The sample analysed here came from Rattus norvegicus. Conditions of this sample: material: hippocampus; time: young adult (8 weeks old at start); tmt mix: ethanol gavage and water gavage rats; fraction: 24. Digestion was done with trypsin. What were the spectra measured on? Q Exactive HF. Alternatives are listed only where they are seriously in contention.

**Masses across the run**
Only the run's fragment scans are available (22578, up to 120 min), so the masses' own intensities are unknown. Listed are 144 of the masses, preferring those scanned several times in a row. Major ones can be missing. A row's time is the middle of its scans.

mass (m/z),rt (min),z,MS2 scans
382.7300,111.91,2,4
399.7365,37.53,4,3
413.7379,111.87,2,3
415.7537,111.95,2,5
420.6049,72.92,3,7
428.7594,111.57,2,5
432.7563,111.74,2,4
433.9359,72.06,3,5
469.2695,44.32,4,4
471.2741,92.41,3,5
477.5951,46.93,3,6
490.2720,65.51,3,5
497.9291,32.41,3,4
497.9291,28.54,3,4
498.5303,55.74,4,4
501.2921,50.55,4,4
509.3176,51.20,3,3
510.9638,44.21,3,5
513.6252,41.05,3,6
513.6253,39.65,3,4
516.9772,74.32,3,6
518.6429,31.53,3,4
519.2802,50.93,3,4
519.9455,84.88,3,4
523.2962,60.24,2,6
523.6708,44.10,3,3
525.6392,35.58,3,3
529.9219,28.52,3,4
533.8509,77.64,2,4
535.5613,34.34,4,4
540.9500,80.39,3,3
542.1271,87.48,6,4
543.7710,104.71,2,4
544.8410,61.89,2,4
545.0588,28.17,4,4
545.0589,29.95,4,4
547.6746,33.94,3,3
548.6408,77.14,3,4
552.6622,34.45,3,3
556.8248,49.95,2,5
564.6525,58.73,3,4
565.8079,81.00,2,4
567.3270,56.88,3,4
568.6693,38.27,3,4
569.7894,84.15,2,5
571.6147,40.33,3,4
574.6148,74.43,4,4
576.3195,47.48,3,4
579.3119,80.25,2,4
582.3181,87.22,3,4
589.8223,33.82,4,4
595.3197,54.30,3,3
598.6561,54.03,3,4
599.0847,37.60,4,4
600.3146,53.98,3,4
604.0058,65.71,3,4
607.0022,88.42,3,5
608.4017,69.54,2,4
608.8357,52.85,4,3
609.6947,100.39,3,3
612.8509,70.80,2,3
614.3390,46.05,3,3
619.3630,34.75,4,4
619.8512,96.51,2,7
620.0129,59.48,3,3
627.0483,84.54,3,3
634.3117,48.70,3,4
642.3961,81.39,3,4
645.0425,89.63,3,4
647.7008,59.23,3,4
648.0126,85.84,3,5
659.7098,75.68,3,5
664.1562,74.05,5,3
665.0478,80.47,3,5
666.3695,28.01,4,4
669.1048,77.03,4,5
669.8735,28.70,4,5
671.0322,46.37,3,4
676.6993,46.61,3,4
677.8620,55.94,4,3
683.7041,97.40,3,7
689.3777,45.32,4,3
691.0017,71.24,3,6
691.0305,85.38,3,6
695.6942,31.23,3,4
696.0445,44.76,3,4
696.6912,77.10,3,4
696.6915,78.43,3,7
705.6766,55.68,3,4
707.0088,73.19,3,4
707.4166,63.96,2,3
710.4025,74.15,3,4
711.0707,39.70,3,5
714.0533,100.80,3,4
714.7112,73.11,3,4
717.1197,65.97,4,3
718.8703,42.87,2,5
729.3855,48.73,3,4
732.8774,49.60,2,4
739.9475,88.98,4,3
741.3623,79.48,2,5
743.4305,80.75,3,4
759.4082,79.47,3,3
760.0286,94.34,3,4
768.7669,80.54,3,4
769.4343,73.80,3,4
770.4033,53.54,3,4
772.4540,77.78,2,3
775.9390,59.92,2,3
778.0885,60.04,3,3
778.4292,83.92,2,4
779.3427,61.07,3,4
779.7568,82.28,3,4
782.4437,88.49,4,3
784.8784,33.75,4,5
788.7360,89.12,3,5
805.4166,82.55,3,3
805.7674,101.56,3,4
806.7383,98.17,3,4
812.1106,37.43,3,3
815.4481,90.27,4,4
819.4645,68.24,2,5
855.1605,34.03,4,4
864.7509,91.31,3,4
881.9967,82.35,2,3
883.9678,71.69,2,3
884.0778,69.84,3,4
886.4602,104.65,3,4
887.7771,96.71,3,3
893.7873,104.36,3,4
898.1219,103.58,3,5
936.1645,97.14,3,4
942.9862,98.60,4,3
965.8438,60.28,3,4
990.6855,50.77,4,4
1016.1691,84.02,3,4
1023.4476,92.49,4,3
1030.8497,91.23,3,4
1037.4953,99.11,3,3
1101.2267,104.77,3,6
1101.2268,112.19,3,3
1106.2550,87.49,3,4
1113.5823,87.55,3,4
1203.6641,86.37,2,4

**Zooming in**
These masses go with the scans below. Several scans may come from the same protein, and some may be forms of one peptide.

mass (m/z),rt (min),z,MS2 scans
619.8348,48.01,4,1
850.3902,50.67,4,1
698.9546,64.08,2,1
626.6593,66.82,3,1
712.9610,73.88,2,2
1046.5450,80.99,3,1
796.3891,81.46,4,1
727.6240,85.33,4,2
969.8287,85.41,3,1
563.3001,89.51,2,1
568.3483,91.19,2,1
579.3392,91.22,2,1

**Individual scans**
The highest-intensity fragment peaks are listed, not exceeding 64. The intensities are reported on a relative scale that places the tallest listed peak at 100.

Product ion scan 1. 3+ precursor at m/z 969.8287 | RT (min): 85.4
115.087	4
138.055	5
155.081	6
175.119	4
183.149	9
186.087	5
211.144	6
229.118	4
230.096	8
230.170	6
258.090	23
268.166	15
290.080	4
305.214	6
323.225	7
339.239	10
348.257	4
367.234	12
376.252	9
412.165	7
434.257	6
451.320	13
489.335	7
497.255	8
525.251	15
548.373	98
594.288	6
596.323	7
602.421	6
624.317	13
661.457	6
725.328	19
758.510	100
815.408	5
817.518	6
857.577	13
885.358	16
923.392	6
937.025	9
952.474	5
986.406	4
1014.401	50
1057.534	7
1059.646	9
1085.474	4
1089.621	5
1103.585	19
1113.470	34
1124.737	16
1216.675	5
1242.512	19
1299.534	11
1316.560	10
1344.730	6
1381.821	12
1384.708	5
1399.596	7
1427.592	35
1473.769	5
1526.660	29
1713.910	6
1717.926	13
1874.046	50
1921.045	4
Peptide matches:
1. [TMTpro]-EC[Carbamidomethyl]MC[Carbamidomethyl]EVEGQVPC[Carbamidomethyl]PGLVPLPK[TMTpro]: 0.99
From: Small ribosomal subunit protein mS25 (Mrps25, Q4QR80)
Ions assigned: internal-PG = 155.081; internal-PL-CO = 183.149; internal-GQ = 186.087; internal-PL = 211.144; internal-EV = 229.118; internal-PC[Carbamidomethyl]-CO = 230.096; internal-PC[Carbamidomethyl] = 258.090; internal-PGL = 268.166; internal-C[Carbamidomethyl]E = 290.080; intact tag = 305.214; internal-PGLV = 367.234; internal-PC[Carbamidomethyl]PG = 412.165; b1 = 434.257; y1 = 451.320; internal-PC[Carbamidomethyl]PGL = 525.251; y2 = 548.373; b2 = 594.288; internal-PC[Carbamidomethyl]PGLV = 624.317; y3 = 661.457; b3 = 725.328; y4 = 758.510; y5 = 857.577; b4 = 885.358; a5 = 986.406; b5 = 1014.401; a6 = 1085.474; b6 = 1113.470; y8 = 1124.737; b7 = 1242.512; b8 = 1299.534; y10 = 1381.821; a9 = 1399.596; b9 = 1427.592; b10 = 1526.660

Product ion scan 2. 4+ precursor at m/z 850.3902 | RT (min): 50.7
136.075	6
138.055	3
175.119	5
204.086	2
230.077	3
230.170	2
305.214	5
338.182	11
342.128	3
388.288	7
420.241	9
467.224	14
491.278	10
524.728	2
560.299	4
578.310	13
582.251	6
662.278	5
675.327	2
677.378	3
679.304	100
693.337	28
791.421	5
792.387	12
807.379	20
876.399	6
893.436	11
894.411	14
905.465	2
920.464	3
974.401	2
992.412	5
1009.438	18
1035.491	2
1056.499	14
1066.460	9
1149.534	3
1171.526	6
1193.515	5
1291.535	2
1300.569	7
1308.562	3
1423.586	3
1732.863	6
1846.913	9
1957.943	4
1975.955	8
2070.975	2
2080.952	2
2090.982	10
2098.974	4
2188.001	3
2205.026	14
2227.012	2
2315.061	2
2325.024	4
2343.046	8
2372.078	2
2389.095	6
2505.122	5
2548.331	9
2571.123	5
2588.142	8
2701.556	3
Peptide matches:
1. [TMTpro]-DASDNSDGQNDENK[TMTpro]EDYTIPDEYR: 0.99
From: Matrin-3 (Matr3, P43244)
Ions assigned: imm Y = 136.075; y1 = 175.119; internal-DN = 230.077; intact tag = 305.214; y2 = 338.182; internal-PDE = 342.128; b1 = 420.241; y3 = 467.224; b2 = 491.278; b3-H2O = 560.299; b3 = 578.310; y4 = 582.251; y5-NH3 = 662.278; b4-H2O = 675.327; internal-K[TMTpro]ED = 677.378; y5 = 679.304; b4 = 693.337; internal-DENK[TMTpro] = 791.421; y6 = 792.387; b5 = 807.379; b6-H2O = 876.399; y7 = 893.436; b6 = 894.411; b7-NH3 = 992.412; b7 = 1009.438; y8 = 1056.499; b8 = 1066.460; y9 = 1171.526; b10-NH3 = 1291.535; y10 = 1300.569; b10 = 1308.562; b11 = 1423.586; y11 = 1732.863; y12 = 1846.913; y13-H2O = 1957.943; y13 = 1975.955; a14 = 2070.975; b14-H2O = 2080.952; y14 = 2090.982; b14 = 2098.974; y15-NH3 = 2188.001; y15 = 2205.026; y16-H2O = 2315.061; b16-H2O = 2325.024; b16 = 2343.046; y17-H2O = 2372.078; y18 = 2505.122

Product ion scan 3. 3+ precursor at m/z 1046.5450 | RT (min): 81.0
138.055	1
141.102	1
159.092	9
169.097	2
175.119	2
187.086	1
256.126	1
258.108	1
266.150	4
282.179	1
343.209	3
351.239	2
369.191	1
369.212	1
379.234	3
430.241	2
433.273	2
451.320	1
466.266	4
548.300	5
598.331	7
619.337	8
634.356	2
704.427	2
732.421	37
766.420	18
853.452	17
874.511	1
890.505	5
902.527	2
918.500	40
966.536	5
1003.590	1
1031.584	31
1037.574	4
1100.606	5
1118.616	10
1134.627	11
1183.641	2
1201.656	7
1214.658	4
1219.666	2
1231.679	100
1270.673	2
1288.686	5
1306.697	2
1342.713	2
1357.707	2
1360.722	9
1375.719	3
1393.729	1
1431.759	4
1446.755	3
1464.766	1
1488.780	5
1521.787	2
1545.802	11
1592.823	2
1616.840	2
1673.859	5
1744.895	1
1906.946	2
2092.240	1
Peptide matches:
1. [TMTpro]-QDALWISTSSAGAGGAEPPALSPAPASPAR: 0.99
From: Arf-GAP with GTPase, ANK repeat and PH domain-containing protein 2 (Agap2, Q8CGU4)
Ions assigned: internal-PA-CO = 141.102; imm W = 159.092; internal-PA = 169.097; y1 = 175.119; internal-GAE = 258.108; internal-PPA = 266.150; internal-PAL = 282.179; y3 = 343.209; internal-PALS = 369.212; internal-PPAL = 379.234; y4 = 430.241; b1 = 433.273; internal-PPALS = 466.266; b2 = 548.300; y6 = 598.331; b3 = 619.337; a4 = 704.427; b4 = 732.421; y8 = 766.420; y9 = 853.452; a5 = 890.505; b5 = 918.500; y10 = 966.536; a6 = 1003.590; b6 = 1031.584; y11 = 1037.574; b7-H2O = 1100.606; b7 = 1118.616; y12 = 1134.627; b8-H2O = 1201.656; y13-NH3 = 1214.658; b8 = 1219.666; y13 = 1231.679; b9-H2O = 1288.686; b9 = 1306.697; y14-H2O = 1342.713; y14 = 1360.722; b10-H2O = 1375.719; b10 = 1393.729; y15 = 1431.759; b11-H2O = 1446.755; b11 = 1464.766; y16 = 1488.780; b12 = 1521.787; y17 = 1545.802; b13 = 1592.823; y18 = 1616.840; y19 = 1673.859; y20 = 1744.895; b17 = 1906.946

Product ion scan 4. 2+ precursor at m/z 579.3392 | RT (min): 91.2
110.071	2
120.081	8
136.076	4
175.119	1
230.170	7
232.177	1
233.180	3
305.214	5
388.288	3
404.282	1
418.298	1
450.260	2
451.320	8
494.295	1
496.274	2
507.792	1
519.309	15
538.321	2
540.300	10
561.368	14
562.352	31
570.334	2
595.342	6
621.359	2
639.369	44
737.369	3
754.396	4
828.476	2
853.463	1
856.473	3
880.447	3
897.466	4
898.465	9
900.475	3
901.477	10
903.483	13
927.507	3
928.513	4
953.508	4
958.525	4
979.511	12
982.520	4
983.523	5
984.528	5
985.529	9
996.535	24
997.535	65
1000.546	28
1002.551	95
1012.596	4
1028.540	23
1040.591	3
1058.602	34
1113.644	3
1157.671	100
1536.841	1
Peptide matches: not identified

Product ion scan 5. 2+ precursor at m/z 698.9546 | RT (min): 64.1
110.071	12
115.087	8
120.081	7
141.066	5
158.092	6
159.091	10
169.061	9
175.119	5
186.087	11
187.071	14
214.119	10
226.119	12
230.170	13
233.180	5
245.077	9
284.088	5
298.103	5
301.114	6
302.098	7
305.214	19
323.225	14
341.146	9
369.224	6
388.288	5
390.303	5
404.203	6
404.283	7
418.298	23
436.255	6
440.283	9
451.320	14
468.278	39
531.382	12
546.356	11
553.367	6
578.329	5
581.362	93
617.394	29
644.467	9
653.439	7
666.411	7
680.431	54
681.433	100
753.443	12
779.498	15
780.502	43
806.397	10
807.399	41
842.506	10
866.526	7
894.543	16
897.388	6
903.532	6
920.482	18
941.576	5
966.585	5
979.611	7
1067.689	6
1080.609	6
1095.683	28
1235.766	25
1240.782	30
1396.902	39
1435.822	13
Peptide matches:
1. [TMTpro]-LLLSSGAK[TMTpro]: 0.90
From: Ankyrin repeat domain 29 (Ankrd29, A0A8I6A693)
Ions assigned: intact tag = 305.214; a1 = 390.303; b1 = 418.298; y1 = 451.320; b2 = 531.382; b3 = 644.467; y4 = 666.411; y5 = 753.443; y6 = 866.526; y7 = 979.611; precursor = 1396.902

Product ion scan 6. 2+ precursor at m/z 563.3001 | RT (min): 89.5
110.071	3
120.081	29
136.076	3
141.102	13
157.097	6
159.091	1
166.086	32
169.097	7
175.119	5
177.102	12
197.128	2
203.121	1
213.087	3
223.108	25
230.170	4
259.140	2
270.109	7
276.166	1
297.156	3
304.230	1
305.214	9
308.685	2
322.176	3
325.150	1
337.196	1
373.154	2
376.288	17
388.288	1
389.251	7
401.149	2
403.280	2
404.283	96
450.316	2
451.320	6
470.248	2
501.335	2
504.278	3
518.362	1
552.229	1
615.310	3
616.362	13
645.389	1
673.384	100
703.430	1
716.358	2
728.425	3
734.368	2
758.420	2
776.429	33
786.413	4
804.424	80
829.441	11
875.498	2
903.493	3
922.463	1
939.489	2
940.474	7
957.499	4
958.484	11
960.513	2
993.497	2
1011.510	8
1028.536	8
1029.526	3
Peptide matches:
1. [TMTpro]-VPDGMVGF: 0.99
From: Far upstream element-binding protein 1 (Fubp1, Q32PX7)
Ions assigned: imm F = 120.081; internal-VG = 157.097; y1 = 166.086; internal-PD = 213.087; y2 = 223.108; internal-PDG = 270.109; intact tag = 305.214; y3 = 322.176; a1 = 376.288; internal-PDGM = 401.149; b1 = 404.283; b2 = 501.335; b3 = 616.362; a4 = 645.389; b4 = 673.384; a5 = 776.429; b5-H2O = 786.413; b5 = 804.424; a6 = 875.498; b6 = 903.493; b7 = 960.513

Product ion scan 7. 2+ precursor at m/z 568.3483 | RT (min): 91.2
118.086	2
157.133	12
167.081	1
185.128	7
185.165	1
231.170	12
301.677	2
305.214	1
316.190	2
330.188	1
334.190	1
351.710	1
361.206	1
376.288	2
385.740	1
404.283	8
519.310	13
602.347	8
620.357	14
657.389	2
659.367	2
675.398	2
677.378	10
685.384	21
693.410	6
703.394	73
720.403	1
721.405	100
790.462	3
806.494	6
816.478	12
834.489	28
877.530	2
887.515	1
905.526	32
Peptide matches:
1. [TMTpro]-VDTTIALV: 0.99
From: Arf-GAP with GTPase, ANK repeat and PH domain-containing protein 2 (Agap2, Q8CGU4)
Ions assigned: y1 = 118.086; internal-IA-CO = 157.133; internal-IA = 185.128; y2 = 231.170; intact tag = 305.214; a1 = 376.288; b1 = 404.283; b2 = 519.310; b3-H2O = 602.347; b3 = 620.357; a4 = 693.410; b4-H2O = 703.394; b4 = 721.405; a5 = 806.494; b5-H2O = 816.478; b5 = 834.489; a6 = 877.530; b6-H2O = 887.515; b6 = 905.526

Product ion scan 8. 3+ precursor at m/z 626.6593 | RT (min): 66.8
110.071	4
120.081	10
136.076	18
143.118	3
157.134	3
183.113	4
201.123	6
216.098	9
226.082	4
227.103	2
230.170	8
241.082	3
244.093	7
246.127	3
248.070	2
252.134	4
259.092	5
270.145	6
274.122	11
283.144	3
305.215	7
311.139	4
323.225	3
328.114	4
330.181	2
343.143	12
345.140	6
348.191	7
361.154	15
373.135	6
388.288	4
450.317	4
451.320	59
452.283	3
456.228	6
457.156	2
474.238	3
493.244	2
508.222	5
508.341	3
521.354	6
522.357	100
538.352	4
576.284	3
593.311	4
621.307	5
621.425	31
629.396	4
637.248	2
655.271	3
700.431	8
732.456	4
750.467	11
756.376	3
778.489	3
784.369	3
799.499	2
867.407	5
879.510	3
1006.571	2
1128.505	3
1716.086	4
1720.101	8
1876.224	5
Peptide matches:
1. LC[Carbamidomethyl]SLFYTNEEVAK[TMTpro]: 0.99
From: Matrin-3 (Matr3, P43244)
Ions assigned: imm F = 120.081; imm Y = 136.076; internal-SL-H2O = 183.113; internal-SL = 201.123; internal-TN = 216.098; internal-NE-H2O = 226.082; internal-EE-H2O = 241.082; internal-NE = 244.093; a2 = 246.127; internal-C[Carbamidomethyl]S = 248.070; internal-EE = 259.092; b2 = 274.122; internal-FY-CO = 283.144; intact tag = 305.215; internal-FY = 311.139; internal-SLF-H2O = 330.181; b3-H2O = 343.143; internal-TNE = 345.140; internal-SLF = 348.191; b3 = 361.154; internal-NEE = 373.135; y1 = 451.320; b4-H2O = 456.228; b4 = 474.238; internal-C[Carbamidomethyl]SLF = 508.222; y2 = 522.357; a5 = 593.311; b5 = 621.307; y3 = 621.425; y4-H2O = 732.456; y4 = 750.467; a6 = 756.376; b6 = 784.369; b7-H2O = 867.407; y5 = 879.510; b9 = 1128.505

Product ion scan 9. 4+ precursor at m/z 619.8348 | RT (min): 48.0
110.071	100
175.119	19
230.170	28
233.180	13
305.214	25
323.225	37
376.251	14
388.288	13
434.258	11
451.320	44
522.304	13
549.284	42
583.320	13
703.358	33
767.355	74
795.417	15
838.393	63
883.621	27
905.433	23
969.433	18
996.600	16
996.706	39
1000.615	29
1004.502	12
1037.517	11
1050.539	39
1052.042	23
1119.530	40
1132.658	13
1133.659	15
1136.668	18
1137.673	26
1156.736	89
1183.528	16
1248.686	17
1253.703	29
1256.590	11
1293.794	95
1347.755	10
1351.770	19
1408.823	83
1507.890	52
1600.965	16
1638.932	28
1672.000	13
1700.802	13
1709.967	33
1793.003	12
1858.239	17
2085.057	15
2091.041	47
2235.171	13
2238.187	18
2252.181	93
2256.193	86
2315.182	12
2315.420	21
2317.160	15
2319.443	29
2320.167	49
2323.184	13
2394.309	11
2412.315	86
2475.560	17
Peptide matches:
1. [TMTpro]-EDAM[Oxidation]AMVDHC[Carbamidomethyl]LK[TMTpro]K[TMTpro]: 0.99
From: Matrin-3 (Matr3, P43244)
Ions assigned: imm H = 110.071; intact tag = 305.214; b1 = 434.258; y1 = 451.320; b2 = 549.284; b4-CH4SO = 703.358; b4 = 767.355; b5 = 838.393; y2 = 883.621; b6-CH4SO = 905.433; b6 = 969.433; y3 = 996.706; b12-H2O++ = 1004.502; b8-CH4SO = 1119.530; y4 = 1156.736; b8 = 1183.528; b9-CH4SO = 1256.590; y5 = 1293.794; y6 = 1408.823; y7 = 1507.890; y8 = 1638.932; y9 = 1709.967; y10-CH4SO = 1793.003

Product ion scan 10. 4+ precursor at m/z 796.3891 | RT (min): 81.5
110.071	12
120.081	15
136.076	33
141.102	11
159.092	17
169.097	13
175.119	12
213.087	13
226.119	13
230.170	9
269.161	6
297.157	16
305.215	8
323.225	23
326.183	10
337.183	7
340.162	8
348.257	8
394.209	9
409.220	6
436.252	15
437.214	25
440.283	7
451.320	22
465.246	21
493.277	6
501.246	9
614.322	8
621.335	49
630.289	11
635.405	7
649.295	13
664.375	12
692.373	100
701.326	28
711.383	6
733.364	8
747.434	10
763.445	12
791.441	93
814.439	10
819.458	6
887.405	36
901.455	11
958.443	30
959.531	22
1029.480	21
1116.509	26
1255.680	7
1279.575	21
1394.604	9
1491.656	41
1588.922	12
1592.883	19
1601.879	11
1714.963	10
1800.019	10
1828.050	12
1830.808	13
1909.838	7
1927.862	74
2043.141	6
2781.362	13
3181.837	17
Peptide matches:
1. [TMTpro]-MGQAVPAPAGAPPGGQPDYSAAWAEYYR: 0.99
From: Far upstream element-binding protein 1 (Fubp1, Q32PX7)
Ions assigned: imm Y = 136.076; internal-PA-CO = 141.102; imm W = 159.092; internal-PA = 169.097; y1 = 175.119; internal-PD = 213.087; internal-QP = 226.119; internal-APAG = 297.157; intact tag = 305.215; internal-PGGQ = 340.162; internal-PAPAG = 394.209; b1 = 436.252; internal-PPGGQ = 437.214; internal-PAPAGA = 465.246; b2 = 493.277; y3 = 501.246; b3 = 621.335; y4 = 630.289; a4 = 664.375; b4 = 692.373; y5 = 701.326; a5 = 763.445; b5 = 791.441; y6 = 887.405; y7 = 958.443; b7 = 959.531; y8 = 1029.480; y9 = 1116.509; b11 = 1255.680; y10 = 1279.575; y11 = 1394.604; y12 = 1491.656; y16 = 1830.808; y17-H2O = 1909.838; y17 = 1927.862

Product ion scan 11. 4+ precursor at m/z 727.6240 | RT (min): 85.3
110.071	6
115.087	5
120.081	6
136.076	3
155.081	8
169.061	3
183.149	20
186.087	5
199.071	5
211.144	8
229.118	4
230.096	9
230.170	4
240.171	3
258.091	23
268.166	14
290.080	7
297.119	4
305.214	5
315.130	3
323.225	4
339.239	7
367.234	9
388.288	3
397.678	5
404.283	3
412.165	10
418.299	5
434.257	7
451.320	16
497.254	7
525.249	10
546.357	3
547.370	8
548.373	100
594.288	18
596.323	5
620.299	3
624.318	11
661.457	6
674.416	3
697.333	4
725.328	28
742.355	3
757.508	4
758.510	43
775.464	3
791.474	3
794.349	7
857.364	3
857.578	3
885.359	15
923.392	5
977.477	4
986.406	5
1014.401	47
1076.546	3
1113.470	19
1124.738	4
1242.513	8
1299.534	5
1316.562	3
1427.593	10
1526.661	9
Same neutral mass as scan 1, at another charge and at about the same time. Recurring here: that scan's b9, b10, y1, y2, y3, y4, y5 and y8.
Peptide matches:
1. [TMTpro]-EC[Carbamidomethyl]MC[Carbamidomethyl]EVEGQVPC[Carbamidomethyl]PGLVPLPK[TMTpro]: 0.99
From: Small ribosomal subunit protein mS25 (Mrps25, Q4QR80)
Ions assigned: internal-PG = 155.081; internal-PL-CO = 183.149; internal-GQ = 186.087; internal-PL = 211.144; internal-EV = 229.118; internal-PC[Carbamidomethyl]-CO = 230.096; internal-PC[Carbamidomethyl] = 258.091; internal-PGL = 268.166; internal-C[Carbamidomethyl]E = 290.080; internal-EGQ-H2O = 297.119; intact tag = 305.214; internal-EGQ = 315.130; internal-PGLV = 367.234; internal-PC[Carbamidomethyl]PG = 412.165; b1 = 434.257; y1 = 451.320; internal-PC[Carbamidomethyl]PGL = 525.249; y2 = 548.373; b2 = 594.288; internal-PC[Carbamidomethyl]PGLV = 624.318; y3 = 661.457; a3 = 697.333; b3 = 725.328; y4 = 758.510; a4 = 857.364; y5 = 857.578; b4 = 885.359; a5 = 986.406; b5 = 1014.401; b6 = 1113.470; y8 = 1124.738; b7 = 1242.513; b8 = 1299.534; b9 = 1427.593; b10 = 1526.661

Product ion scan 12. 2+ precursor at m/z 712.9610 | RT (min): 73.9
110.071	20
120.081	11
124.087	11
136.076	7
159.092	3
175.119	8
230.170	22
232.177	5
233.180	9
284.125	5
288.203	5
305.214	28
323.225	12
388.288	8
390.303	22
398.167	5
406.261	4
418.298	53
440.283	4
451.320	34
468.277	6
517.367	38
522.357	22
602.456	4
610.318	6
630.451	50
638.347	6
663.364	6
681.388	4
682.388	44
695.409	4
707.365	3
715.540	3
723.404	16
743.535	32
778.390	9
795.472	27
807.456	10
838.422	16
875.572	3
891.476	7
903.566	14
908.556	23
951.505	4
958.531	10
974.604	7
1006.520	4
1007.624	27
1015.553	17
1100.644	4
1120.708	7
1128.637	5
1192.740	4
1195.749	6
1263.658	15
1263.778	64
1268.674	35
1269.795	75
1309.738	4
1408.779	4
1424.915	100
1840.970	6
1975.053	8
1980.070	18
Peptide matches:
1. [TMTpro]-IVLIC[Carbamidomethyl]AK[TMTpro]: 0.99
From: Cdk5 and Abl enzyme substrate 2 (Cables2, A0A8I6A922)
Ions assigned: intact tag = 305.214; a1 = 390.303; b1 = 418.298; y1 = 451.320; b2 = 517.367; y2 = 522.357; a3 = 602.456; b3 = 630.451; y3 = 682.388; a4 = 715.540; b4 = 743.535; y4 = 795.472; a5 = 875.572; b5 = 903.566; y5 = 908.556; b6 = 974.604; y6 = 1007.624; precursor = 1424.915

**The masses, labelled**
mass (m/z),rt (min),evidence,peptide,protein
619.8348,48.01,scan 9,[TMTpro]-EDAM[Oxidation]AMVDHC[Carbamidomethyl]LK[TMTpro]K[TMTpro],Matr3
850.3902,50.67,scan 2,[TMTpro]-DASDNSDGQNDENK[TMTpro]EDYTIPDEYR,Matr3
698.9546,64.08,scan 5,[TMTpro]-LLLSSGAK[TMTpro],Ankrd29
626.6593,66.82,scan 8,LC[Carbamidomethyl]SLFYTNEEVAK[TMTpro],Matr3
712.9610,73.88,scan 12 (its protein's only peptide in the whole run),[TMTpro]-IVLIC[Carbamidomethyl]AK[TMTpro],Cables2 (rests on one peptide)
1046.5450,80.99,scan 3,[TMTpro]-QDALWISTSSAGAGGAEPPALSPAPASPAR,Agap2
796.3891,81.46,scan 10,[TMTpro]-MGQAVPAPAGAPPGGQPDYSAAWAEYYR,Fubp1
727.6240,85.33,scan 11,[TMTpro]-EC[Carbamidomethyl]MC[Carbamidomethyl]EVEGQVPC[Carbamidomethyl]PGLVPLPK[TMTpro],Mrps25
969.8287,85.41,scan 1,[TMTpro]-EC[Carbamidomethyl]MC[Carbamidomethyl]EVEGQVPC[Carbamidomethyl]PGLVPLPK[TMTpro],Mrps25
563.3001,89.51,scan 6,[TMTpro]-VPDGMVGF,Fubp1
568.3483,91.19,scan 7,[TMTpro]-VDTTIALV,Agap2
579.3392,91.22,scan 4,unknown,-

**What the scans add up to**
- Scans 2, 8 and 9: 3 peptides of Matrin-3 (Matr3, P43244). These scans cover residues 543-555, 755-778 and 803-815 of its 845 residues.
- Scans 3 and 7: 2 peptides of Arf-GAP with GTPase, ANK repeat and PH domain-containing protein 2 (Agap2, Q8CGU4). These scans cover residues 73-102 and 1179-1186 of its 1186 residues.
- Scans 6 and 10: 2 peptides of Far upstream element-binding protein 1 (Fubp1, Q32PX7). These scans cover residues 102-109 and 588-615 of its 639 residues.